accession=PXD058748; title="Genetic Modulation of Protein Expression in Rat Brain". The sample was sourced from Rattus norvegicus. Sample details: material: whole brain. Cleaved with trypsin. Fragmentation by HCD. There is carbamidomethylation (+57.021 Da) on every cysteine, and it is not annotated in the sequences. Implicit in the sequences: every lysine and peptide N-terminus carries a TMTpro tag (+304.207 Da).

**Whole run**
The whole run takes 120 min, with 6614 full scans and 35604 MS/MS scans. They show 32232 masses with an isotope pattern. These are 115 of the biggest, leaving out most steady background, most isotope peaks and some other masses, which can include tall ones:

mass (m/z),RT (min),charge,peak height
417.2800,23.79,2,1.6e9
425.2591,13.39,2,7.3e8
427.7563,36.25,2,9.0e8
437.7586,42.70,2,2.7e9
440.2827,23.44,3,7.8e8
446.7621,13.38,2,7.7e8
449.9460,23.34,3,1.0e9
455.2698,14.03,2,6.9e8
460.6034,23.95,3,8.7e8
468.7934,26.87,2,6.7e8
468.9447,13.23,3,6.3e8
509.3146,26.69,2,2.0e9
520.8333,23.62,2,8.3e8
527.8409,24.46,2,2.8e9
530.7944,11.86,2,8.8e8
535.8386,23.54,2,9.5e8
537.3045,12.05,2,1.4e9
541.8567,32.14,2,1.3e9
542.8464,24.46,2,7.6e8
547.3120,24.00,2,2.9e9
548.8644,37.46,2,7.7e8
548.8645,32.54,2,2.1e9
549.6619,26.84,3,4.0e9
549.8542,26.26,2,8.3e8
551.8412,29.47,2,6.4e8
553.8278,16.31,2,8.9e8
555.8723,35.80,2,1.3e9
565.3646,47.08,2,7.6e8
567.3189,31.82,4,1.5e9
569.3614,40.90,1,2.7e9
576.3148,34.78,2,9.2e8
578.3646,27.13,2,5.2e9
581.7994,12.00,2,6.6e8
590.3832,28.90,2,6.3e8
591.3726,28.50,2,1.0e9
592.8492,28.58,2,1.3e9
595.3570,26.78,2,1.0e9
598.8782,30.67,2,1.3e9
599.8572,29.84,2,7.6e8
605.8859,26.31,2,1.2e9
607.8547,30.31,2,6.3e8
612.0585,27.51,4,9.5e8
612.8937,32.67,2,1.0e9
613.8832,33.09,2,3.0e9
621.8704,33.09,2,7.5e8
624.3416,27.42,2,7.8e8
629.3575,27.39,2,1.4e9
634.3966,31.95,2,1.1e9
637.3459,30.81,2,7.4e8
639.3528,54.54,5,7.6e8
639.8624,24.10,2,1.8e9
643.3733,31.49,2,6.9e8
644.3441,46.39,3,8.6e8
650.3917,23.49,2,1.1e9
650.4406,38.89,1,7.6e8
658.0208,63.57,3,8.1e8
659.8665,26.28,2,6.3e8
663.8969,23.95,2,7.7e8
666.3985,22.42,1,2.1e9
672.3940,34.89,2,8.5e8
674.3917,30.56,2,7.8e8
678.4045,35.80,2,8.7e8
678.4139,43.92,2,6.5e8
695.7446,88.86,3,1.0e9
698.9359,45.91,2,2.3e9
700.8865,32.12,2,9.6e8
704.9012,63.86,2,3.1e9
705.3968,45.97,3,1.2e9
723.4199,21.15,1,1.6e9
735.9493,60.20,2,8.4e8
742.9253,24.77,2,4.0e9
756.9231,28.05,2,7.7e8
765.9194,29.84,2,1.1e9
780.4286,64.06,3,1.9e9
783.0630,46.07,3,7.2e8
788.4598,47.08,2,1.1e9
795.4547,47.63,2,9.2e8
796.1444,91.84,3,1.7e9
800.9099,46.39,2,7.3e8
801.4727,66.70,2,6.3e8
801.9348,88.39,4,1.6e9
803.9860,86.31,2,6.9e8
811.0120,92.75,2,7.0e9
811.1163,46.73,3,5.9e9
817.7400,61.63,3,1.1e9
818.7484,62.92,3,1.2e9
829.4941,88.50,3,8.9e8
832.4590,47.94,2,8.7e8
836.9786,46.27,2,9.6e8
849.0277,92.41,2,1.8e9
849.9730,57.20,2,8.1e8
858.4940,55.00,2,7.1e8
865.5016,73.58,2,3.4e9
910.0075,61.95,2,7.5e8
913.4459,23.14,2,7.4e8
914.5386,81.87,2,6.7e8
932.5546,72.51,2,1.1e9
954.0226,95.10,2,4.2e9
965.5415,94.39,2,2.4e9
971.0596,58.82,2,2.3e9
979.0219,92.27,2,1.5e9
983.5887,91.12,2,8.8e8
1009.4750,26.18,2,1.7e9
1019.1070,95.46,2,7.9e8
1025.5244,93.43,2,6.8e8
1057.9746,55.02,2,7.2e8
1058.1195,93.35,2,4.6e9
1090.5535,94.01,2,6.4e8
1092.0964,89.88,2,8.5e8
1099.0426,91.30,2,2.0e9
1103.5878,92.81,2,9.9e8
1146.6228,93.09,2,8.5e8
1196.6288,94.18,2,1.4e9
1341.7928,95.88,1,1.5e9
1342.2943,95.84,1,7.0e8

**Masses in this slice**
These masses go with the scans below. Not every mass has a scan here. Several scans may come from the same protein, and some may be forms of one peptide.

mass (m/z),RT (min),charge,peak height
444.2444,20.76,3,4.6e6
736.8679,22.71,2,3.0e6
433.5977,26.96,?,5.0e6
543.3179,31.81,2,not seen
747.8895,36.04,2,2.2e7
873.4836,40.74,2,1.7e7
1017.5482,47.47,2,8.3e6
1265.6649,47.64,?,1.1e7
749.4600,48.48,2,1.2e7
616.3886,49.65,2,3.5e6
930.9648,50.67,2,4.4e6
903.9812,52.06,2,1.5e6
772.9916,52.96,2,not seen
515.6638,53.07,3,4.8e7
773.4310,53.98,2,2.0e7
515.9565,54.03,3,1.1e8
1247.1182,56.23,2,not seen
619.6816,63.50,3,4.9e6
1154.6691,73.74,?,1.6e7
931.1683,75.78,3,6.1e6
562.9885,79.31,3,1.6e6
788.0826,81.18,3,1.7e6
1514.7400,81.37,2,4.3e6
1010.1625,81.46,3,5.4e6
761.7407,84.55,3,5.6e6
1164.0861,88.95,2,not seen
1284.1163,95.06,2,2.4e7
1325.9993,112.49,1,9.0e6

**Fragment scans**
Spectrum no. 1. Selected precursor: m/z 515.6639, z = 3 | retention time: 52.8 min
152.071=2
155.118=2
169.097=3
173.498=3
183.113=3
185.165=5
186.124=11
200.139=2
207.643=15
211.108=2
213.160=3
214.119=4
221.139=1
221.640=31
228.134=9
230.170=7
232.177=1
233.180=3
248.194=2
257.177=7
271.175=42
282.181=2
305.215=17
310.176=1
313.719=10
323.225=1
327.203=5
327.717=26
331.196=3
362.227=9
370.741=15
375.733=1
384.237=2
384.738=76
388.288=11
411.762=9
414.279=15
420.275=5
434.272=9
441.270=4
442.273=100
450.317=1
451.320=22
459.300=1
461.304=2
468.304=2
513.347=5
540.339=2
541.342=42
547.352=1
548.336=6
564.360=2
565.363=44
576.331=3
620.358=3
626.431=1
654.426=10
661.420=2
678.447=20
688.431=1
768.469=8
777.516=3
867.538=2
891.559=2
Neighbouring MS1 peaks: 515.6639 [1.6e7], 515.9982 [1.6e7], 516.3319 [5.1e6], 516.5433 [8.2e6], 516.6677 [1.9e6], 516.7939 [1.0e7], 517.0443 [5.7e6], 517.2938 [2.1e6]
What each peak is:
m/z 451.320: y1+
m/z 565.363: y2+
m/z 678.447: y3+
m/z 777.516: y4+
m/z 891.559: y5+
m/z 442.273: b1+
m/z 221.640: b1++
m/z 541.342: b2+
m/z 271.175: b2++
m/z 654.426: b3+
m/z 327.717: b3++
m/z 768.469: b4+
m/z 384.738: b4++
m/z 867.538: b5+
m/z 434.272: b5++
m/z 547.352: y2-H2O+
m/z 548.336: y2-NH3+
m/z 661.420: y3-NH3+
m/z 375.733: b4-H2O++
m/z 414.279: a1+
m/z 513.347: a2+
m/z 626.431: a3+
m/z 185.165: VL-CO internal
m/z 186.124: NV-CO internal
m/z 200.139: LN-CO internal
m/z 213.160: VL internal
m/z 214.119: NV internal
m/z 228.134: LN internal
m/z 327.203: VLN internal
m/z 305.215: cleaved tag
What it could be:
* HVLNVLNK (firm)
Protein: Glutathione synthetase (Gss, P46413)

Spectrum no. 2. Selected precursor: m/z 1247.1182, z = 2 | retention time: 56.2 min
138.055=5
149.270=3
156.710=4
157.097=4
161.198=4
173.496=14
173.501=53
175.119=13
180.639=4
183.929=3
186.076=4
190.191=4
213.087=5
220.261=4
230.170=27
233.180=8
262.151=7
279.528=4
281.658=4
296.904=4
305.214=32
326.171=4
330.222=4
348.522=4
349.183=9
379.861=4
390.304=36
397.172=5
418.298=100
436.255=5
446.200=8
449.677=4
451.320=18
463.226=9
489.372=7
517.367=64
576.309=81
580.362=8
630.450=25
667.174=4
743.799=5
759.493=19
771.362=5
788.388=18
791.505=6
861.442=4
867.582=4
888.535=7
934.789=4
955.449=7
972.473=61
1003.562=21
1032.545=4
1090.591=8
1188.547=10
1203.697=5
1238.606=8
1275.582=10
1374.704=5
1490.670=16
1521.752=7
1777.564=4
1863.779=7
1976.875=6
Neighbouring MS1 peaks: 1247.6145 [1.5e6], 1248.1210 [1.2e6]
What each peak is:
m/z 175.119: y1+
m/z 262.151: y2+
m/z 349.183: y3+
m/z 463.226: y4+
m/z 576.309: y5+
m/z 788.388: y7+
m/z 972.473: y9+
m/z 1188.547: y11+
m/z 1275.582: y12+
m/z 1490.670: y14+
m/z 1863.779: y17+
m/z 1976.875: y18+
m/z 418.298: b1+
m/z 517.367: b2+
m/z 630.450: b3+
m/z 759.493: b4+
m/z 888.535: b5+
m/z 1003.562: b6+
m/z 1090.591: b7+
m/z 1521.752: b11+
m/z 446.200: y4-NH3+
m/z 771.362: y7-NH3+
m/z 955.449: y9-NH3+
m/z 1374.704: b10-H2O+
m/z 390.304: a1+
m/z 489.372: a2+
m/z 1238.606: prec-NH3++
m/z 213.087: PD internal
m/z 326.171: PDL internal
m/z 397.172: PSPD internal
m/z 305.214: cleaved tag
What it could be:
* LVLEEDSQSSEPSPDLNSSR (firm)
Protein: Telomeric repeat-binding factor (Terf2, D3ZJF7)

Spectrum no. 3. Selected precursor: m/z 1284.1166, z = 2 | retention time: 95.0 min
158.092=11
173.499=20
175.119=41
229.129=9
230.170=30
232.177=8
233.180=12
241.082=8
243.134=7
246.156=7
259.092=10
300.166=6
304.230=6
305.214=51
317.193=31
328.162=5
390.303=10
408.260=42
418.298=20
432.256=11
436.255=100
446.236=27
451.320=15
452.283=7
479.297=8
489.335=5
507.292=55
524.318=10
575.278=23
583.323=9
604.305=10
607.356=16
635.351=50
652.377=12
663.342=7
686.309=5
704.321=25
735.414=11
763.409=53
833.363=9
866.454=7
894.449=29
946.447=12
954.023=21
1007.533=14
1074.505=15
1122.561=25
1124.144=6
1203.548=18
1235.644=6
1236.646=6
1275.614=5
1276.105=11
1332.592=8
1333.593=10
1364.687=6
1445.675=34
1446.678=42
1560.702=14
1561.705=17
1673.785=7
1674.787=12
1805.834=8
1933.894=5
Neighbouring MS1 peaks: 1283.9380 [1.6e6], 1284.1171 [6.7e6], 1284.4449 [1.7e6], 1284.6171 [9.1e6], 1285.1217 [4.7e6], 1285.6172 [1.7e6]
What each peak is:
m/z 175.119: y1+
m/z 246.156: y2+
m/z 317.193: y3+
m/z 446.236: y4+
m/z 575.278: y5+
m/z 704.321: y6+
m/z 833.363: y7+
m/z 946.447: y8+
m/z 1074.505: y9+
m/z 1203.548: y10+
m/z 1332.592: y11+
m/z 1445.675: y12+
m/z 1560.702: y13+
m/z 1673.785: y14+
m/z 436.255: b1+
m/z 507.292: b2+
m/z 635.351: b3+
m/z 763.409: b4+
m/z 894.449: b5+
m/z 1007.533: b6+
m/z 1122.561: b7+
m/z 1235.644: b8+
m/z 1364.687: b9+
m/z 158.092: y1-NH3+
m/z 229.129: y2-NH3+
m/z 300.166: y3-NH3+
m/z 686.309: y6-H2O+
m/z 408.260: a1+
m/z 479.297: a2+
m/z 607.356: a3+
m/z 735.414: a4+
m/z 866.454: a5+
m/z 1275.614: prec-NH3++
m/z 241.082: EE-H2O internal
m/z 243.134: LE internal
m/z 259.092: EE internal
m/z 328.162: AQQ internal
m/z 305.214: cleaved tag
m/z 1236.646: b8+ iso1
m/z 1276.105: prec-NH3++ iso1
m/z 1333.593: y11+ iso1
m/z 1446.678: y12+ iso1
m/z 1561.705: y13+ iso1
m/z 1674.787: y14+ iso1
What it could be:
* MAQQMLDLEEQLEEEEAAR (firm)
Protein: Myosin heavy chain 11 (Myh11, A0A8I5ZNN9)

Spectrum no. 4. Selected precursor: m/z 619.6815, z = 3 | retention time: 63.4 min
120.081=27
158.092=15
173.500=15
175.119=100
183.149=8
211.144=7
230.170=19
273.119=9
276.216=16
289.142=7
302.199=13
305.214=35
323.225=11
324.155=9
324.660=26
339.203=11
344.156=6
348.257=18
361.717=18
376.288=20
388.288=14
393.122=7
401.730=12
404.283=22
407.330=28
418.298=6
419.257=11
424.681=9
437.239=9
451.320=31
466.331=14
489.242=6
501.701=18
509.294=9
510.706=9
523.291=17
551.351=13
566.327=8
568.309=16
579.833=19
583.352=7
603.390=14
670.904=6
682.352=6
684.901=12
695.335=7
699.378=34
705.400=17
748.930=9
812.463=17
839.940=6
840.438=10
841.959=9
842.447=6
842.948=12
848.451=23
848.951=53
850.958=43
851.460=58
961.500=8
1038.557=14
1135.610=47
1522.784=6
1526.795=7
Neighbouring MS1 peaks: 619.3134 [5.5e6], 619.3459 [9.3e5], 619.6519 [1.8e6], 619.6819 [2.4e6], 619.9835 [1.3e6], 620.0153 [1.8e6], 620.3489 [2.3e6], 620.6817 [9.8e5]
What each peak is:
m/z 175.119: y1+
m/z 489.242: y4+
m/z 699.378: y6+
m/z 812.463: y7+
m/z 1038.557: y9+
m/z 1135.610: y10+
m/z 568.309: y10++
m/z 419.257: b2+
m/z 566.327: b3+
m/z 361.717: b4++
m/z 523.291: b7++
m/z 579.833: b8++
m/z 684.901: b10++
m/z 748.930: b11++
m/z 841.959: b13++
m/z 158.092: y1-NH3+
m/z 273.119: y2-NH3+
m/z 344.156: y3-NH3+
m/z 682.352: y6-NH3+
m/z 705.400: b4-NH3+
m/z 401.730: b5-NH3++
m/z 324.155: PPE internal
m/z 339.203: PLQ internal
m/z 437.239: PPEL internal
m/z 120.081: immonium F
m/z 305.214: cleaved tag
What it could be:
* GGFRPPELPLQADR (firm)
Protein: Polyprenol dehydrogenase (Dhrsx, A0A8J8YGQ6)

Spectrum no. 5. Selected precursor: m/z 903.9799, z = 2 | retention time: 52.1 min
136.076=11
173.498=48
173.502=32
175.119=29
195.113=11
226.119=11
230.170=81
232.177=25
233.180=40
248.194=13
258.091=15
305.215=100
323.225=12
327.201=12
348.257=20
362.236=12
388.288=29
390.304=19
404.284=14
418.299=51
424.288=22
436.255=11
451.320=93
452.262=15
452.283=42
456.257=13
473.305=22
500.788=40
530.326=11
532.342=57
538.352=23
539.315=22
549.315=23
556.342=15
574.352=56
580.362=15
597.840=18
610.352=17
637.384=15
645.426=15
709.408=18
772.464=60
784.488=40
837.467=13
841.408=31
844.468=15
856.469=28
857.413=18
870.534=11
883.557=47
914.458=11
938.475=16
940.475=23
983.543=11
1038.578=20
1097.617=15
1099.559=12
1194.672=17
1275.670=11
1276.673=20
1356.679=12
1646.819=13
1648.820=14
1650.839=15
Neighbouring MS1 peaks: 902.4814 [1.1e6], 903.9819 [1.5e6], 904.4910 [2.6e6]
What each peak is:
m/z 451.320: y1+
m/z 580.362: y2+
m/z 709.408: y3+
m/z 837.467: y4+
m/z 452.283: b1+
m/z 539.315: b2+
m/z 610.352: b3+
m/z 857.413: b5+
m/z 424.288: a1+
m/z 305.215: cleaved tag
What it could be:
* FSACSLQEEK (good)
Protein: Hyccin PI4KA lipid kinase complex subunit 1 (Hycc1, A0ABK0M1U5)

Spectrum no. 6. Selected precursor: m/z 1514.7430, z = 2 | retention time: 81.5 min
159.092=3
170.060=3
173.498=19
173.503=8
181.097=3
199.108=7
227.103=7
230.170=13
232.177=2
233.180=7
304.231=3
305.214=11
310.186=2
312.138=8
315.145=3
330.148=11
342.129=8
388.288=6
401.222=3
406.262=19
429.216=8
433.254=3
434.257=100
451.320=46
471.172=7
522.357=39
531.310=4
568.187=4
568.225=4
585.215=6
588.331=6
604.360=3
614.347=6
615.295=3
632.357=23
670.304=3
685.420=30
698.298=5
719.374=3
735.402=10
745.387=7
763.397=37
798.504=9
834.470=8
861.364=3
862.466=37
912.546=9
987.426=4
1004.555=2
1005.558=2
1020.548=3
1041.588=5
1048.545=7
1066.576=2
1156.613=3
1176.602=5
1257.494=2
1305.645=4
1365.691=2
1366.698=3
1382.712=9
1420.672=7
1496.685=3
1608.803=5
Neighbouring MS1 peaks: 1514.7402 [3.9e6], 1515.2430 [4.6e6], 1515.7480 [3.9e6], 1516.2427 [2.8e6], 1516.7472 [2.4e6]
What each peak is:
m/z 451.320: y1+
m/z 522.357: y2+
m/z 685.420: y3+
m/z 798.504: y4+
m/z 912.546: y5+
m/z 1041.588: y6+
m/z 1156.613: y7+
m/z 1382.712: y9+
m/z 1608.803: y11+
m/z 434.257: b1+
m/z 531.310: b2+
m/z 632.357: b3+
m/z 763.397: b4+
m/z 862.466: b5+
m/z 1048.545: b6+
m/z 1176.602: b7+
m/z 1305.645: b8+
m/z 1420.672: b9+
m/z 1365.691: y9-NH3+
m/z 614.347: b3-H2O+
m/z 745.387: b4-H2O+
m/z 406.262: a1+
m/z 604.360: a3+
m/z 735.402: a4+
m/z 834.470: a5+
m/z 1020.548: a6+
m/z 181.097: PT-H2O internal
m/z 199.108: PT internal
m/z 227.103: PE internal
m/z 312.138: PTM-H2O internal
m/z 315.145: WQ internal
m/z 330.148: PTM internal
m/z 342.129: EDP internal
m/z 429.216: PTMV internal
m/z 471.172: EDPE internal
m/z 568.225: PEPED internal
m/z 585.215: PEDEN internal
m/z 615.295: PTMVW internal
m/z 698.298: PEDENL internal
m/z 159.092: immonium W
m/z 305.214: cleaved tag
m/z 1366.698: y9-NH3+ iso1
What it could be:
* EPTMVWQEDPEPEDENLYAK (firm)
Protein: NADH dehydrogenase [ubiquinone] 1 beta subcomplex subunit 11, mitochondrial (Ndufb11, A6JZT7)

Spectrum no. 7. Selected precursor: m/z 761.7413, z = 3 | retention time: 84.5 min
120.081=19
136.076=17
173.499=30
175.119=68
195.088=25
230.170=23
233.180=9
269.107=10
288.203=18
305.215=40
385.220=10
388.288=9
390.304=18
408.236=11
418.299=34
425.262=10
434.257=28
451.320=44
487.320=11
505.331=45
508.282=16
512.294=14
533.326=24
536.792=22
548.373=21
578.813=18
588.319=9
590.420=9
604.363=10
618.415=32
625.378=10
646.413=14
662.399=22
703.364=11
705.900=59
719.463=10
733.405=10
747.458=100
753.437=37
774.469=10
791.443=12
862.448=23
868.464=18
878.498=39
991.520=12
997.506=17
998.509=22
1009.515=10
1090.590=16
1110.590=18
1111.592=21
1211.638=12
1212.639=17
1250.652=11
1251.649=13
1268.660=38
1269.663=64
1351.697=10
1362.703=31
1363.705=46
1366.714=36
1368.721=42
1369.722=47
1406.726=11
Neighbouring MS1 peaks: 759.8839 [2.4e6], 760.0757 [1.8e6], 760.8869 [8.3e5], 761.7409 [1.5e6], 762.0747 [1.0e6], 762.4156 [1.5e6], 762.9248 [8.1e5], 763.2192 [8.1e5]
What each peak is:
m/z 175.119: y1+
m/z 288.203: y2+
m/z 425.262: y3+
m/z 512.294: y4+
m/z 625.378: y5+
m/z 753.437: y6+
m/z 868.464: y7+
m/z 997.506: y8+
m/z 1110.590: y9+
m/z 1211.638: y10+
m/z 1268.660: y11+
m/z 703.364: y12++
m/z 418.299: b1+
m/z 505.331: b2+
m/z 618.415: b3+
m/z 747.458: b4+
m/z 878.498: b5+
m/z 508.282: b6++
m/z 536.792: b7++
m/z 998.509: b15++
m/z 408.236: y3-NH3+
m/z 1250.652: y11-H2O+
m/z 487.320: b2-H2O+
m/z 390.304: a1+
m/z 590.420: a3+
m/z 719.463: a4+
m/z 195.088: HG internal
m/z 269.107: MH internal
m/z 305.215: cleaved tag
m/z 1111.592: y9+ iso1
m/z 1212.639: y10+ iso1
m/z 1251.649: y11-H2O+ iso1
What it could be:
* ISIEMHGTLEDQLSHLR (firm)
Protein: Alpha-actinin-1 (Actn1, Q9Z1P2)

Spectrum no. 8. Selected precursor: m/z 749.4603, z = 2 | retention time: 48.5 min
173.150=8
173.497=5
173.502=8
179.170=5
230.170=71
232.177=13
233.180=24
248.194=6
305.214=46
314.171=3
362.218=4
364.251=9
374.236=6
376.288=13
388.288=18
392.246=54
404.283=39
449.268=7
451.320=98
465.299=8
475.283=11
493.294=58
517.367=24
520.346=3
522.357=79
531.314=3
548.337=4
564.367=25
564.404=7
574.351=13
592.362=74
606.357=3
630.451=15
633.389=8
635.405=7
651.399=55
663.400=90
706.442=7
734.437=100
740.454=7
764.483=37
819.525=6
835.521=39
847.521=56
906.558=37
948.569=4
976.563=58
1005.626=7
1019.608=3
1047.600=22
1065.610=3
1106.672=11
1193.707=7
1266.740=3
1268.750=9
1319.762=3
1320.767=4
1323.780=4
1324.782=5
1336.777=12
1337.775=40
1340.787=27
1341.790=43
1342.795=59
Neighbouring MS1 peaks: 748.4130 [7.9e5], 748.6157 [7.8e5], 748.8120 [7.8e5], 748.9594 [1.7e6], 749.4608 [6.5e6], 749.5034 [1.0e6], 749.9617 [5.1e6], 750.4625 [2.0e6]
What each peak is:
m/z 451.320: y1+
m/z 522.357: y2+
m/z 651.399: y3+
m/z 764.483: y4+
m/z 835.521: y5+
m/z 906.558: y6+
m/z 1005.626: y7+
m/z 1106.672: y8+
m/z 392.246: b1+
m/z 493.294: b2+
m/z 592.362: b3+
m/z 663.400: b4+
m/z 734.437: b5+
m/z 847.521: b6+
m/z 976.563: b7+
m/z 1047.600: b8+
m/z 633.389: y3-H2O+
m/z 374.236: y4-NH3++
m/z 475.283: b2-H2O+
m/z 574.351: b3-H2O+
m/z 364.251: a1+
m/z 465.299: a2+
m/z 564.367: a3+
m/z 635.405: a4+
m/z 706.442: a5+
m/z 819.525: a6+
m/z 948.569: a7+
m/z 1019.608: a8+
m/z 740.454: prec-H2O++
m/z 314.171: ALE internal
m/z 305.214: cleaved tag
What it could be:
* STVAALEAK (firm)
Protein: Myosin heavy chain 11 (Myh11, A0A8I5ZNN9)

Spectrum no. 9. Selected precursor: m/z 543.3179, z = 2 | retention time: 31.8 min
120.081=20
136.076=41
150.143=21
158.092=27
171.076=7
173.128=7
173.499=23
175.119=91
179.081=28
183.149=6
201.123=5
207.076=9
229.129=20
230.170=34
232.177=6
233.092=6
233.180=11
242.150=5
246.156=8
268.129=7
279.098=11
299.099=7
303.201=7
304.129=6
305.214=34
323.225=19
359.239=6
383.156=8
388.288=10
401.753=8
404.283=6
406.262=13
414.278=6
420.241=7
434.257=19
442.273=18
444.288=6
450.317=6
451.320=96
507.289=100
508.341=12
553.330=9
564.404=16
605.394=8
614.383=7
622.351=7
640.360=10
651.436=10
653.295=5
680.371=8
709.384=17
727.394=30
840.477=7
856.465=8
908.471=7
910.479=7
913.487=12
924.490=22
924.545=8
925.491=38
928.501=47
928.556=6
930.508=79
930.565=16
What each peak is:
m/z 175.119: y1+
m/z 246.156: y2+
m/z 359.239: y3+
m/z 680.371: y6+
m/z 406.262: b1+
m/z 553.330: b2+
m/z 640.360: b3+
m/z 727.394: b4+
m/z 840.477: b5+
m/z 158.092: y1-NH3+
m/z 229.129: y2-NH3+
m/z 622.351: b3-H2O+
m/z 709.384: b4-H2O+
m/z 120.081: immonium F
m/z 305.214: cleaved tag
What it could be:
* TFSSIAR (firm)
Protein: Neurobeachin (Nbea, A0A8I6AP41)

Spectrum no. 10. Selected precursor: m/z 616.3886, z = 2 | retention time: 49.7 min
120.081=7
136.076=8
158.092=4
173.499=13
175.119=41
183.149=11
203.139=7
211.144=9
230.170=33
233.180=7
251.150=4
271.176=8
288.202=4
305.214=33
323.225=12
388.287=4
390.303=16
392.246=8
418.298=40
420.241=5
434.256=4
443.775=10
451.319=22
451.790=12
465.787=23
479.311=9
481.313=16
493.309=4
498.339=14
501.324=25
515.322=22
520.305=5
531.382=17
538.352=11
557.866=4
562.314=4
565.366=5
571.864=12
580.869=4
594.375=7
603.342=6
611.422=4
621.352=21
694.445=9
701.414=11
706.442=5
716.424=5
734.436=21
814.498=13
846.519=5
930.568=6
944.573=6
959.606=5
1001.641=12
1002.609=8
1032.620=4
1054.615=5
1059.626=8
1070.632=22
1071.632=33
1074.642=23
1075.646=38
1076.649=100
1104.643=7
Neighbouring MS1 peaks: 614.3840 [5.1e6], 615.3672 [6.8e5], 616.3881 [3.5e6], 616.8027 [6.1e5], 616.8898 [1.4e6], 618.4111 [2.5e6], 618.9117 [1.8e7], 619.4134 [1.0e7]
What each peak is:
m/z 175.119: y1+
m/z 288.202: y2+
m/z 498.339: y4+
m/z 611.422: y5+
m/z 392.246: b1+
m/z 520.305: b2+
m/z 621.352: b3+
m/z 734.436: b4+
m/z 944.573: b6+
m/z 158.092: y1-NH3+
m/z 271.176: y2-NH3+
m/z 481.313: y4-NH3+
m/z 603.342: b3-H2O+
m/z 716.424: b4-H2O+
m/z 706.442: a4+
m/z 305.214: cleaved tag
What it could be:
* SQTLPIIR (firm)
Protein: Dedicator of cytokinesis 10 (Dock10, A0ABK0KZN9)

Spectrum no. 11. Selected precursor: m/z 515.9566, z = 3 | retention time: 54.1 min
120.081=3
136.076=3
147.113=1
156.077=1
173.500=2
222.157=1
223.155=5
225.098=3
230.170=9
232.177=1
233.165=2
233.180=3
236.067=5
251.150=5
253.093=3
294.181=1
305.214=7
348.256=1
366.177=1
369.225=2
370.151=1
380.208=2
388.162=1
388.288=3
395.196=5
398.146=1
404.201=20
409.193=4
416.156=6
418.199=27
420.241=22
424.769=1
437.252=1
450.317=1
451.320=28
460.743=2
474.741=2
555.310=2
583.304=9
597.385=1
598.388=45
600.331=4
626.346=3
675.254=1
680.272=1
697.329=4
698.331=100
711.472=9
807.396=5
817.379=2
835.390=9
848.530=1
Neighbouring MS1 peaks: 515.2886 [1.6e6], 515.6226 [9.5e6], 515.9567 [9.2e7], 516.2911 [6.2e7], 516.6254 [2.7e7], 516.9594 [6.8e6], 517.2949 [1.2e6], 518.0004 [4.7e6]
What each peak is:
m/z 451.320: y1+
m/z 598.388: y2+
m/z 711.472: y3+
m/z 848.530: y4+
m/z 424.769: y4++
m/z 420.241: b1+
m/z 583.304: b2+
m/z 698.331: b3+
m/z 835.390: b4+
m/z 418.199: b4++
m/z 474.741: b5++
m/z 817.379: b4-H2O+
m/z 409.193: b4-H2O++
m/z 555.310: a2+
m/z 807.396: a4+
m/z 223.155: HL-CO internal
m/z 225.098: DH-CO internal
m/z 251.150: HL internal
m/z 253.093: DH internal
m/z 366.177: DHL internal
m/z 416.156: YDH internal
m/z 120.081: immonium F
m/z 136.076: immonium Y
m/z 305.214: cleaved tag
What it could be:
* DYDHLFK (firm)
Protein: Ras-related protein Rab-35 (Rab35, Q5U316)

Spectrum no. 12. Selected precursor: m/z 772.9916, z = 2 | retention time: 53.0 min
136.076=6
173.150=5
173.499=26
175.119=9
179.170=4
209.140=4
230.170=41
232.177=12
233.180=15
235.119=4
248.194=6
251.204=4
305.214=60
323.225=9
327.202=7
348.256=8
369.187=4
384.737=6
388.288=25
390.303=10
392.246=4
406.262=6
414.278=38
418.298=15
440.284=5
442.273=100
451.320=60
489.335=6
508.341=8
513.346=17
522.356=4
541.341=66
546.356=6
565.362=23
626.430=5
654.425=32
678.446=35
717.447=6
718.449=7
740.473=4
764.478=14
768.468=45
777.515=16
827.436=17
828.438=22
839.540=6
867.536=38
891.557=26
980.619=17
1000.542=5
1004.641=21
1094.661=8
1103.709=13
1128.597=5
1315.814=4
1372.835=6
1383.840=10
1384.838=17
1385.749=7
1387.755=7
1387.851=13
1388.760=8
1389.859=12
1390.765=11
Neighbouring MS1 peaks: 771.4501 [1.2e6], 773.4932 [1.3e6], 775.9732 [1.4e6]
Same neutral mass as scan 1, in a different charge state and at about the same time. Shared peaks include that scan's b4+, b4++, b5+, y1+, y2+, y3+, y4+ and y5+.
What each peak is:
m/z 451.320: y1+
m/z 565.362: y2+
m/z 678.446: y3+
m/z 777.515: y4+
m/z 891.557: y5+
m/z 1004.641: y6+
m/z 1103.709: y7+
m/z 442.273: b1+
m/z 541.341: b2+
m/z 654.425: b3+
m/z 768.468: b4+
m/z 384.737: b4++
m/z 867.536: b5+
m/z 980.619: b6+
m/z 1094.661: b7+
m/z 414.278: a1+
m/z 513.346: a2+
m/z 626.430: a3+
m/z 740.473: a4+
m/z 839.540: a5+
m/z 764.478: prec-NH3++
m/z 327.202: VLN internal
m/z 440.284: LNVL internal
m/z 305.214: cleaved tag
What it could be:
* HVLNVLNK (firm)
Protein: Glutathione synthetase (Gss, P46413)

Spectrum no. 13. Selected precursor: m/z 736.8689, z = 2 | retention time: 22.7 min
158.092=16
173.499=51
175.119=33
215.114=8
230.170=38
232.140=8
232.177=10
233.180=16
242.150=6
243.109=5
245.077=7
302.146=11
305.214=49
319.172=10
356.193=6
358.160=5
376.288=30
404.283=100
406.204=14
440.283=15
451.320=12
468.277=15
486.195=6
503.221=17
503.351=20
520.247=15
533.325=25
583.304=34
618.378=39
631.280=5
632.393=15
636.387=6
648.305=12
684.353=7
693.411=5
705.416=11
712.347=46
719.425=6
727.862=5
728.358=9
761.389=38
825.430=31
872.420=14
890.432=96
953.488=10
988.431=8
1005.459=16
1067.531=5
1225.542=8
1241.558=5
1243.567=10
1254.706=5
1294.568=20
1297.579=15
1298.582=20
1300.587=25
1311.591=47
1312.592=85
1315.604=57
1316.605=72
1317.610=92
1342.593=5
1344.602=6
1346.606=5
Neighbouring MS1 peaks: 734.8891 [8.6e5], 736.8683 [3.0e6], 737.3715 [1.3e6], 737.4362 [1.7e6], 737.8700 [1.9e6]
What each peak is:
m/z 175.119: y1+
m/z 232.140: y2+
m/z 319.172: y3+
m/z 406.204: y4+
m/z 520.247: y5+
m/z 648.305: y6+
m/z 761.389: y7+
m/z 890.432: y8+
m/z 1005.459: y9+
m/z 468.277: b1+
m/z 583.304: b2+
m/z 712.347: b3+
m/z 825.430: b4+
m/z 953.488: b5+
m/z 1067.531: b6+
m/z 158.092: y1-NH3+
m/z 215.114: y2-NH3+
m/z 302.146: y3-NH3+
m/z 503.221: y5-NH3+
m/z 631.280: y6-NH3+
m/z 872.420: y8-H2O+
m/z 988.431: y9-NH3+
m/z 440.283: a1+
m/z 684.353: a3+
m/z 727.862: prec-H2O++
m/z 728.358: prec-NH3++
m/z 356.193: LQN internal
m/z 358.160: DEL internal
m/z 305.214: cleaved tag
What it could be:
* YDELQNSSGR (firm)
Protein: FRY microtubule binding protein (Fry, A0A096MKB4)

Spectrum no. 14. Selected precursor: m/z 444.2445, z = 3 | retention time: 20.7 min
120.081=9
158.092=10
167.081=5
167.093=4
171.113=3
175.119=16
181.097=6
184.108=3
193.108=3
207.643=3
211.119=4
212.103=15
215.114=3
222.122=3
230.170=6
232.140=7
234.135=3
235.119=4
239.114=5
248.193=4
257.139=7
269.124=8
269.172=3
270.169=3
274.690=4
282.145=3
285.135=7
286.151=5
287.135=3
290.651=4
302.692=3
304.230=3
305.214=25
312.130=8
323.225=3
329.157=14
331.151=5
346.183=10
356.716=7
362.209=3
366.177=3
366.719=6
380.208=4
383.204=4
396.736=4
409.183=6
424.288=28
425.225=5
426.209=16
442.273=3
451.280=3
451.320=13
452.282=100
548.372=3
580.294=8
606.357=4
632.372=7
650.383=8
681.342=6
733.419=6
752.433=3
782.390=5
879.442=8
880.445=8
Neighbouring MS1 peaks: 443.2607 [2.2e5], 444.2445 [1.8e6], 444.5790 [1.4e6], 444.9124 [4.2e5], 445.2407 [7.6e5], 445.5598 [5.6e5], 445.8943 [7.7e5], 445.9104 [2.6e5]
What each peak is:
m/z 175.119: y1+
m/z 232.140: y2+
m/z 346.183: y3+
m/z 222.122: y4++
m/z 580.294: y5+
m/z 290.651: y5++
m/z 681.342: y6+
m/z 782.390: y7+
m/z 879.442: y8+
m/z 452.282: b1+
m/z 650.383: b3+
m/z 158.092: y1-NH3+
m/z 215.114: y2-NH3+
m/z 329.157: y3-NH3+
m/z 425.225: y4-H2O+
m/z 426.209: y4-NH3+
m/z 632.372: b3-H2O+
m/z 733.419: b4-H2O+
m/z 424.288: a1+
m/z 184.108: PN-CO internal
m/z 211.119: TH-CO internal
m/z 212.103: PN internal
m/z 235.119: HP internal
m/z 239.114: TH internal
m/z 269.124: PNG internal
m/z 120.081: immonium F
m/z 305.214: cleaved tag
m/z 880.445: y8+ iso1
What it could be:
* FPTTHPNGR (firm)
Protein: FRY microtubule binding protein (Fry, A0A096MKB4)

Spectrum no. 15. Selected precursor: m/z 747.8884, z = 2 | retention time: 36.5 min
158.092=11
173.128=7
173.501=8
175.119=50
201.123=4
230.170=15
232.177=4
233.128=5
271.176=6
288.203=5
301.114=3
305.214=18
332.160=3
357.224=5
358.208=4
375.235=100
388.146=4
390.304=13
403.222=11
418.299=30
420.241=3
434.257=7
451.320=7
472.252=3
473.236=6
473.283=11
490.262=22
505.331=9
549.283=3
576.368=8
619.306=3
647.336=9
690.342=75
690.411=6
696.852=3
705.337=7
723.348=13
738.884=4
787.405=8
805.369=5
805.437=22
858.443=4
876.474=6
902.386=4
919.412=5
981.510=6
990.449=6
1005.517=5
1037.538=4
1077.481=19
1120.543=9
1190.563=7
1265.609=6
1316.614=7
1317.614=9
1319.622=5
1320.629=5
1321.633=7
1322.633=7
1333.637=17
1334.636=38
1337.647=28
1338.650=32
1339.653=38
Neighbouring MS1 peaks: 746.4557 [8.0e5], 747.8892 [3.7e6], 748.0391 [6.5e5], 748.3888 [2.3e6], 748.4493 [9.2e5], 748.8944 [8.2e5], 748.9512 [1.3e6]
What each peak is:
m/z 175.119: y1+
m/z 288.203: y2+
m/z 375.235: y3+
m/z 490.262: y4+
m/z 619.306: y5+
m/z 690.342: y6+
m/z 805.369: y7+
m/z 919.412: y8+
m/z 990.449: y9+
m/z 1077.481: y10+
m/z 418.299: b1+
m/z 505.331: b2+
m/z 576.368: b3+
m/z 690.411: b4+
m/z 805.437: b5+
m/z 876.474: b6+
m/z 1005.517: b7+
m/z 1120.543: b8+
m/z 158.092: y1-NH3+
m/z 271.176: y2-NH3+
m/z 357.224: y3-H2O+
m/z 358.208: y3-NH3+
m/z 472.252: y4-H2O+
m/z 473.236: y4-NH3+
m/z 902.386: y8-NH3+
m/z 390.304: a1+
m/z 738.884: prec-H2O++
m/z 173.128: SL-CO internal
m/z 201.123: SL internal
m/z 301.114: AND internal
m/z 388.146: SAND internal
m/z 305.214: cleaved tag
What it could be:
* LSANDAEDSLR (firm)
Protein: GPI inositol-deacylase (Pgap1, Q765A7)

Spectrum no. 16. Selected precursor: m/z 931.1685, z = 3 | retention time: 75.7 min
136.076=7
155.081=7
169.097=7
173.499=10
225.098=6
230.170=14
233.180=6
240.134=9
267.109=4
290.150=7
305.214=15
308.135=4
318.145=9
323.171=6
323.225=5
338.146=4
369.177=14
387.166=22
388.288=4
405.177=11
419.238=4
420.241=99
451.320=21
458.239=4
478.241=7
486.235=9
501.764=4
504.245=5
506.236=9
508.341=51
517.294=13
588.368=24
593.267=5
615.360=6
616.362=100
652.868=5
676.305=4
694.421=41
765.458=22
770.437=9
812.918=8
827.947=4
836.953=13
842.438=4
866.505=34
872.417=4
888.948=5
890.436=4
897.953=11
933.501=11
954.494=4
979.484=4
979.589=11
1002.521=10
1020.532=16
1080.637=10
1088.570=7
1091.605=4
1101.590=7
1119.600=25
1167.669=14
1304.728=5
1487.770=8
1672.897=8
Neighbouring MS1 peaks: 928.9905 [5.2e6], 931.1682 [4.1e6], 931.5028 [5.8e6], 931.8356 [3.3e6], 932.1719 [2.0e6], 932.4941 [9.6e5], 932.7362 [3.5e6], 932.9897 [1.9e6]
What each peak is:
m/z 451.320: y1+
m/z 508.341: y2+
m/z 694.421: y3+
m/z 765.458: y4+
m/z 866.505: y5+
m/z 979.589: y6+
m/z 1080.637: y7+
m/z 1167.669: y8+
m/z 1304.728: y9+
m/z 652.868: y9++
m/z 1672.897: y13+
m/z 836.953: y13++
m/z 1088.570: y18++
m/z 420.241: b1+
m/z 517.294: b2+
m/z 616.362: b3+
m/z 770.437: b5+
m/z 933.501: b6+
m/z 1020.532: b7+
m/z 1119.600: b8+
m/z 1487.770: b12+
m/z 812.918: b13++
m/z 827.947: y13-H2O++
m/z 1002.521: b7-H2O+
m/z 1101.590: b8-H2O+
m/z 897.953: b15-H2O++
m/z 954.494: b16-H2O++
m/z 588.368: a3+
m/z 1091.605: a8+
m/z 155.081: PG internal
m/z 169.097: PA internal
m/z 225.098: HS internal
m/z 240.134: PAA internal
m/z 267.109: EH internal
m/z 318.145: PGY internal
m/z 338.146: AEH internal
m/z 369.177: PAAE internal
m/z 405.177: PGYS internal
m/z 504.245: PGYSV internal
m/z 506.236: PAAEH internal
m/z 593.267: PAAEHS internal
m/z 136.076: immonium Y
m/z 305.214: cleaved tag
What it could be:
* DPVPGYSVPAAEHSTITAWGK (firm)
Protein: Nicotinamide phosphoribosyltransferase (Nampt, Q80Z29)

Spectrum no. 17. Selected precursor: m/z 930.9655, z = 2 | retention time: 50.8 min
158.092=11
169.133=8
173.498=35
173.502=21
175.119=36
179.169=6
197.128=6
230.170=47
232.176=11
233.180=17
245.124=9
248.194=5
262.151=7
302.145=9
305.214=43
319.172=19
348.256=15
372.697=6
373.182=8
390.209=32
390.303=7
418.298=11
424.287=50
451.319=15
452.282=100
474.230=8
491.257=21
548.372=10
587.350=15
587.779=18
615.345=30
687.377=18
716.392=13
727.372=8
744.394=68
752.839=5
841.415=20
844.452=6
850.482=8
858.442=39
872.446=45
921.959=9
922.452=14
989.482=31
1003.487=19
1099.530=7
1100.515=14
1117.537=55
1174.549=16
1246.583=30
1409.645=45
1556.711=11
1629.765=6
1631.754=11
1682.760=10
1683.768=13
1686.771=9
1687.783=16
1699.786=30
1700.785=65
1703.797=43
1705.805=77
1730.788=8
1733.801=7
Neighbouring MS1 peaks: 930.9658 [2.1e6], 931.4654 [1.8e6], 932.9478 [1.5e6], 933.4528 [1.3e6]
What each peak is:
m/z 175.119: y1+
m/z 262.151: y2+
m/z 319.172: y3+
m/z 390.209: y4+
m/z 491.257: y5+
m/z 687.377: y7+
m/z 858.442: y9+
m/z 989.482: y10+
m/z 1246.583: y12+
m/z 1409.645: y13+
m/z 452.282: b1+
m/z 615.345: b2+
m/z 744.394: b3+
m/z 872.446: b4+
m/z 1003.487: b5+
m/z 1117.537: b6+
m/z 1174.549: b7+
m/z 158.092: y1-NH3+
m/z 245.124: y2-NH3+
m/z 302.145: y3-NH3+
m/z 373.182: y4-NH3+
m/z 474.230: y5-NH3+
m/z 727.372: y8-NH3+
m/z 841.415: y9-NH3+
m/z 424.287: a1+
m/z 587.350: a2+
m/z 716.392: a3+
m/z 844.452: a4+
m/z 921.959: prec-H2O++
m/z 922.452: prec-NH3++
m/z 169.133: PV-CO internal
m/z 197.128: PV internal
m/z 305.214: cleaved tag
What it could be:
* FYEQMNGPVTAGSR (firm)
Protein: Elongation factor 1-delta (Eef1d, A0A8I6GJH3)

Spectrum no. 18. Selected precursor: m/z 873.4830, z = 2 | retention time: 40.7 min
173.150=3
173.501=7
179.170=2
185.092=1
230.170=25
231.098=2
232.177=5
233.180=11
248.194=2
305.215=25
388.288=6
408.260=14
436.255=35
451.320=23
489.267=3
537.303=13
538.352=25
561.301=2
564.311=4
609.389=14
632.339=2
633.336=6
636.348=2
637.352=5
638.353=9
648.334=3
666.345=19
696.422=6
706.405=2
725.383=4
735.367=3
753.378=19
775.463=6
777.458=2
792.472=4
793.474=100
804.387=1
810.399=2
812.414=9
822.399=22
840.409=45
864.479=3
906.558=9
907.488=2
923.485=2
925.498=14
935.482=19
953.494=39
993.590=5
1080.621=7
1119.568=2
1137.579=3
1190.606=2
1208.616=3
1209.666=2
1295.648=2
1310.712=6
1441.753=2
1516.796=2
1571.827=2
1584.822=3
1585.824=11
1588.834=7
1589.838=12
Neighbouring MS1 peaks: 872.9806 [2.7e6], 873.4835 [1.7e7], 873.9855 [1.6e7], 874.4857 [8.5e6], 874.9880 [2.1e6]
What each peak is:
m/z 451.320: y1+
m/z 538.352: y2+
m/z 609.389: y3+
m/z 696.422: y4+
m/z 793.474: y5+
m/z 906.558: y6+
m/z 993.590: y7+
m/z 1080.621: y8+
m/z 1209.666: y9+
m/z 1310.712: y10+
m/z 436.255: b1+
m/z 537.303: b2+
m/z 666.345: b3+
m/z 753.378: b4+
m/z 840.409: b5+
m/z 953.494: b6+
m/z 1137.579: b8+
m/z 1208.616: b9+
m/z 1295.648: b10+
m/z 775.463: y5-H2O+
m/z 648.334: b3-H2O+
m/z 735.367: b4-H2O+
m/z 822.399: b5-H2O+
m/z 935.482: b6-H2O+
m/z 1119.568: b8-H2O+
m/z 1190.606: b9-H2O+
m/z 408.260: a1+
m/z 638.353: a3+
m/z 725.383: a4+
m/z 812.414: a5+
m/z 925.498: a6+
m/z 864.479: prec-H2O++
m/z 185.092: PS internal
m/z 231.098: TE internal
m/z 305.215: cleaved tag
What it could be:
* MTESSLPSASK (firm)
Protein: Myosin heavy chain 11 (Myh11, A0A8I5ZNN9)

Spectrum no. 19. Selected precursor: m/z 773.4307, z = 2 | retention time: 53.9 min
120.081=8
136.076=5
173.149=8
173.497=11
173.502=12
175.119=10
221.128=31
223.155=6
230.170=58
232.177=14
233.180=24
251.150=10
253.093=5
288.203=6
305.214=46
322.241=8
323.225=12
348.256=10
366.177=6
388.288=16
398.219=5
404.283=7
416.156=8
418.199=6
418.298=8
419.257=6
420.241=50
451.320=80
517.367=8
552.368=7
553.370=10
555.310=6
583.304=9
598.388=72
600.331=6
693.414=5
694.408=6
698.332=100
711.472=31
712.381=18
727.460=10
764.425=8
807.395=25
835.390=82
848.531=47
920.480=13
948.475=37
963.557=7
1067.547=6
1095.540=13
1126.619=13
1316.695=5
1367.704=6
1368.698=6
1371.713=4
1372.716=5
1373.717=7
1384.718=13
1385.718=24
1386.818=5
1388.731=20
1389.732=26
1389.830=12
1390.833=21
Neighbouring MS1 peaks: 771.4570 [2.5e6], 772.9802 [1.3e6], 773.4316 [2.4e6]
The same neutral mass as scan 11, in a different charge state and at about the same time. Recurring here: that scan's b2+, b3+, b4+, b4++, y1+, y2+, y3+ and y4+.
What each peak is:
m/z 451.320: y1+
m/z 598.388: y2+
m/z 711.472: y3+
m/z 848.531: y4+
m/z 963.557: y5+
m/z 1126.619: y6+
m/z 420.241: b1+
m/z 583.304: b2+
m/z 698.332: b3+
m/z 835.390: b4+
m/z 418.199: b4++
m/z 948.475: b5+
m/z 1095.540: b6+
m/z 555.310: a2+
m/z 807.395: a4+
m/z 920.480: a5+
m/z 1067.547: a6+
m/z 764.425: prec-H2O++
m/z 223.155: HL-CO internal
m/z 251.150: HL internal
m/z 253.093: DH internal
m/z 366.177: DHL internal
m/z 398.219: HLF internal
m/z 416.156: YDH internal
m/z 120.081: immonium F
m/z 136.076: immonium Y
m/z 305.214: cleaved tag
What it could be:
* DYDHLFK (firm)
Protein: Ras-related protein Rab-35 (Rab35, Q5U316)

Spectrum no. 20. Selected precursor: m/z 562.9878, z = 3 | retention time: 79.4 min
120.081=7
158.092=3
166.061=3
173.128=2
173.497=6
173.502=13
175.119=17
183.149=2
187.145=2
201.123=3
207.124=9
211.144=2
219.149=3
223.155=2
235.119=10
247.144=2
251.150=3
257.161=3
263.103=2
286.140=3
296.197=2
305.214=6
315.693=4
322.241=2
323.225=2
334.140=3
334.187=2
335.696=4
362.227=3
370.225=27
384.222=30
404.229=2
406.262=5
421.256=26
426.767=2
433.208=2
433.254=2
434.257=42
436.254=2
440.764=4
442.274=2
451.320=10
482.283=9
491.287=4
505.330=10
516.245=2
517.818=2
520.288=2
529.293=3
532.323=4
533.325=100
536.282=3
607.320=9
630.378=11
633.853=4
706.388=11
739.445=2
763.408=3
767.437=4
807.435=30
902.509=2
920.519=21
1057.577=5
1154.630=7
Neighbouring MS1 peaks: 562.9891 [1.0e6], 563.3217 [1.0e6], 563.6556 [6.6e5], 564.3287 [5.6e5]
What each peak is:
m/z 175.119: y1+
m/z 421.256: y3+
m/z 536.282: y4+
m/z 607.320: y5+
m/z 706.388: y6+
m/z 807.435: y7+
m/z 920.519: y8+
m/z 1057.577: y9+
m/z 529.293: y9++
m/z 1154.630: y10+
m/z 434.257: b1+
m/z 533.325: b2+
m/z 630.378: b3+
m/z 767.437: b4+
m/z 384.222: b4++
m/z 440.764: b5++
m/z 491.287: b6++
m/z 633.853: b9++
m/z 158.092: y1-NH3+
m/z 257.161: y2-NH3+
m/z 902.509: y8-H2O+
m/z 520.288: y9-H2O++
m/z 482.283: b6-H2O++
m/z 406.262: a1+
m/z 505.330: a2+
m/z 739.445: a4+
m/z 173.128: TV-CO internal
m/z 201.123: TV internal
m/z 207.124: PH-CO internal
m/z 219.149: FV-CO internal
m/z 223.155: HL-CO internal
m/z 235.119: PH internal
m/z 247.144: FV internal
m/z 251.150: HL internal
m/z 263.103: DF internal
m/z 286.140: VAD internal
m/z 334.140: ADF internal
m/z 334.187: VPH internal
m/z 433.208: VADF internal
m/z 120.081: immonium F
m/z 305.214: cleaved tag
What it could be:
* EVPHLTVADFVR (firm)
Protein: Inactive tyrosine-protein kinase PEAK1 (Peak1, D4A563)

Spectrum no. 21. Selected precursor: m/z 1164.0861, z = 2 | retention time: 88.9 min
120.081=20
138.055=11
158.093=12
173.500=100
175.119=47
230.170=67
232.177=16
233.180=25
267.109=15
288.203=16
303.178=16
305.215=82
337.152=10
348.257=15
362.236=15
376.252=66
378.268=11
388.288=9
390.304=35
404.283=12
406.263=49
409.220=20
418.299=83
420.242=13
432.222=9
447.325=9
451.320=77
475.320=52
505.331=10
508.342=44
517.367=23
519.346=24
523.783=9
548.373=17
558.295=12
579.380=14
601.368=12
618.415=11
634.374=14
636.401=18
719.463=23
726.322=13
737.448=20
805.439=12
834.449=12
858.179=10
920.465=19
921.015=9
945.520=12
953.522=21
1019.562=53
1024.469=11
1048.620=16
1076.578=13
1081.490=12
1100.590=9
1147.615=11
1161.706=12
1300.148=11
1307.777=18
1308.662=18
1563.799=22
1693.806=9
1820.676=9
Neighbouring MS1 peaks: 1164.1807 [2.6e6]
What each peak is:
m/z 175.119: y1+
m/z 303.178: y2+
m/z 432.222: y3+
m/z 1024.469: y9+
m/z 1081.490: y10+
m/z 1693.806: y16+
m/z 418.299: b1+
m/z 505.331: b2+
m/z 634.374: b3+
m/z 834.449: b5+
m/z 1076.578: b7+
m/z 1147.615: b8+
m/z 158.093: y1-NH3+
m/z 390.304: a1+
m/z 120.081: immonium F
m/z 305.215: cleaved tag
What it could be:
* LSEAEELAVGSAAFSEEQR (firm)
Protein: Peroxisomal biogenesis factor 26 (Pex26, A6ILB8)

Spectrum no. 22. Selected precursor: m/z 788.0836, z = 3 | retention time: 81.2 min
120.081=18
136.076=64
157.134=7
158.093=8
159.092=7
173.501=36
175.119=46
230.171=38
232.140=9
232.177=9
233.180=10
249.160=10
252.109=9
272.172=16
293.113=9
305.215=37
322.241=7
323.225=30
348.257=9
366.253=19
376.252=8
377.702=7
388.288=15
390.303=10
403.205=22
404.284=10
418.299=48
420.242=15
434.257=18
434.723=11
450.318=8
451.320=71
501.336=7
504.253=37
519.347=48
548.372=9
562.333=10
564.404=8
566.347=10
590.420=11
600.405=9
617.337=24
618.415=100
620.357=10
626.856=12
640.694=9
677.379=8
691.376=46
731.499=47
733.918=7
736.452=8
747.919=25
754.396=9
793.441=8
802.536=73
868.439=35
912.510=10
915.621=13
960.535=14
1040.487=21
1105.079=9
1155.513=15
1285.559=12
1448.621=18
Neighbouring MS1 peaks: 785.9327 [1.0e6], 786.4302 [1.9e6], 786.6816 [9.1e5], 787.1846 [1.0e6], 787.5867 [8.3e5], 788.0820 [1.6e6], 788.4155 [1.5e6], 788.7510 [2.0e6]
What each peak is:
m/z 175.119: y1+
m/z 232.140: y2+
m/z 403.205: y4+
m/z 504.253: y5+
m/z 617.337: y6+
m/z 754.396: y7+
m/z 377.702: y7++
m/z 868.439: y9+
m/z 434.723: y9++
m/z 1040.487: y11+
m/z 1155.513: y12+
m/z 418.299: b1+
m/z 519.347: b2+
m/z 618.415: b3+
m/z 731.499: b4+
m/z 802.536: b5+
m/z 915.621: b6+
m/z 158.093: y1-NH3+
m/z 501.336: b2-H2O+
m/z 600.405: b3-H2O+
m/z 390.303: a1+
m/z 590.420: a3+
m/z 252.109: GGH internal
m/z 293.113: YE internal
m/z 136.076: immonium Y
m/z 305.215: cleaved tag
What it could be:
* ITVIAIYEDGDGGHLTGNGR (firm)
Protein: Collagen type XII alpha 1 chain (Col12a1, A0A0G2KAJ7)

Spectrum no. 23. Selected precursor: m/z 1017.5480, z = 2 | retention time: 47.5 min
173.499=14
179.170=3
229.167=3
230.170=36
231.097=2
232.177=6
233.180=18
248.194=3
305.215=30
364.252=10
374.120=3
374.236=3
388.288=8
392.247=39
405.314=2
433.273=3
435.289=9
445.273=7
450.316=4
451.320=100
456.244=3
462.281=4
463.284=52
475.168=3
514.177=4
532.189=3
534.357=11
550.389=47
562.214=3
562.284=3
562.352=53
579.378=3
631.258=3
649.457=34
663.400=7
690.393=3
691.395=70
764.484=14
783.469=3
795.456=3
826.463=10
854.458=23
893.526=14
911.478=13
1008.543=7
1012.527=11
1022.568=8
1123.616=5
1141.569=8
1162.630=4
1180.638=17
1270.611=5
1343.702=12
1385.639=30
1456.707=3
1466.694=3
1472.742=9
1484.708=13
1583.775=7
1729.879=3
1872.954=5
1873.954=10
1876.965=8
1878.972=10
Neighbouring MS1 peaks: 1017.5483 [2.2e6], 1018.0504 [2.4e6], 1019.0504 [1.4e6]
What each peak is:
m/z 451.320: y1+
m/z 550.389: y2+
m/z 649.457: y3+
m/z 764.484: y4+
m/z 893.526: y5+
m/z 1022.568: y6+
m/z 1123.616: y7+
m/z 1180.638: y8+
m/z 1343.702: y9+
m/z 1472.742: y10+
m/z 392.247: b1+
m/z 463.284: b2+
m/z 562.352: b3+
m/z 691.395: b4+
m/z 854.458: b5+
m/z 911.478: b6+
m/z 1012.527: b7+
m/z 1141.569: b8+
m/z 1270.611: b9+
m/z 1385.639: b10+
m/z 1484.708: b11+
m/z 1583.775: b12+
m/z 1162.630: y8-H2O+
m/z 445.273: b2-H2O+
m/z 1466.694: b11-H2O+
m/z 364.252: a1+
m/z 435.289: a2+
m/z 534.357: a3+
m/z 663.400: a4+
m/z 826.463: a5+
m/z 1456.707: a11+
m/z 1008.543: prec-H2O++
m/z 231.097: TE internal
m/z 374.120: EED internal
m/z 475.168: TEED internal
m/z 305.215: cleaved tag
What it could be:
* SAVEYGTEEDVVK (firm)
Protein: Neurobeachin (Nbea, A0A8I6AP41)

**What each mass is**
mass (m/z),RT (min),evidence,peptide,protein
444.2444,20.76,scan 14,FPTTHPNGR,Fry
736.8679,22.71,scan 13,YDELQNSSGR,Fry
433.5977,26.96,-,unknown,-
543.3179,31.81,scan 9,TFSSIAR,Nbea
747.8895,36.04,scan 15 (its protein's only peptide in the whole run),LSANDAEDSLR,Pgap1 (rests on one peptide)
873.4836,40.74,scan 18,MTESSLPSASK,Myh11
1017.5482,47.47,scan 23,SAVEYGTEEDVVK,Nbea
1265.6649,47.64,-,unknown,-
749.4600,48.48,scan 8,STVAALEAK,Myh11
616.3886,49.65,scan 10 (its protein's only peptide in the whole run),SQTLPIIR,Dock10 (rests on one peptide)
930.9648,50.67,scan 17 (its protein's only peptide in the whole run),FYEQMNGPVTAGSR,Eef1d (rests on one peptide)
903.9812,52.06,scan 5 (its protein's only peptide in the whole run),FSACSLQEEK,Hycc1 (rests on one peptide)
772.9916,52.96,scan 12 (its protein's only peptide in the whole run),HVLNVLNK,Gss (rests on one peptide)
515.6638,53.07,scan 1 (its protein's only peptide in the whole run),HVLNVLNK,Gss (rests on one peptide)
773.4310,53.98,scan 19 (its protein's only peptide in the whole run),DYDHLFK,Rab35 (rests on one peptide)
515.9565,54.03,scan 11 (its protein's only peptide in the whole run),DYDHLFK,Rab35 (rests on one peptide)
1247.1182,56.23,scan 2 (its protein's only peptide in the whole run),LVLEEDSQSSEPSPDLNSSR,Terf2 (rests on one peptide)
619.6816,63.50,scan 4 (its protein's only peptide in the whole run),GGFRPPELPLQADR,Dhrsx (rests on one peptide)
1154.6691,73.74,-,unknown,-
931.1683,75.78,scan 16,DPVPGYSVPAAEHSTITAWGK,Nampt
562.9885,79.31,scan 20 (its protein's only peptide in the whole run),EVPHLTVADFVR,Peak1 (rests on one peptide)
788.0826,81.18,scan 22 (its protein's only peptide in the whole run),ITVIAIYEDGDGGHLTGNGR,Col12a1 (rests on one peptide)
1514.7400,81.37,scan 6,EPTMVWQEDPEPEDENLYAK,Ndufb11
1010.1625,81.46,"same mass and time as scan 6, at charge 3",EPTMVWQEDPEPEDENLYAK,Ndufb11
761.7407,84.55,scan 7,ISIEMHGTLEDQLSHLR,Actn1
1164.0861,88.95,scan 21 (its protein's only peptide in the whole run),LSEAEELAVGSAAFSEEQR,Pex26 (rests on one peptide)
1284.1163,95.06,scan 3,MAQQMLDLEEQLEEEEAAR,Myh11
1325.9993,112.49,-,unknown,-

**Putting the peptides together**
- Scans 3, 8 and 18: 3 peptides of Myosin heavy chain 11 (Myh11, A0A8I5ZNN9). These scans cover residues 641-651, 955-973 and 1821-1829 of its 1980 residues.
- Scans 9 and 23: 2 peptides of Neurobeachin (Nbea, A0A8I6AP41). These scans cover residues 2086-2098 and 2402-2408 of its 2956 residues.
- Scans 13 and 14: 2 peptides of FRY microtubule binding protein (Fry, A0A096MKB4). These scans cover residues 1389-1397 and 2388-2397 of its 3056 residues.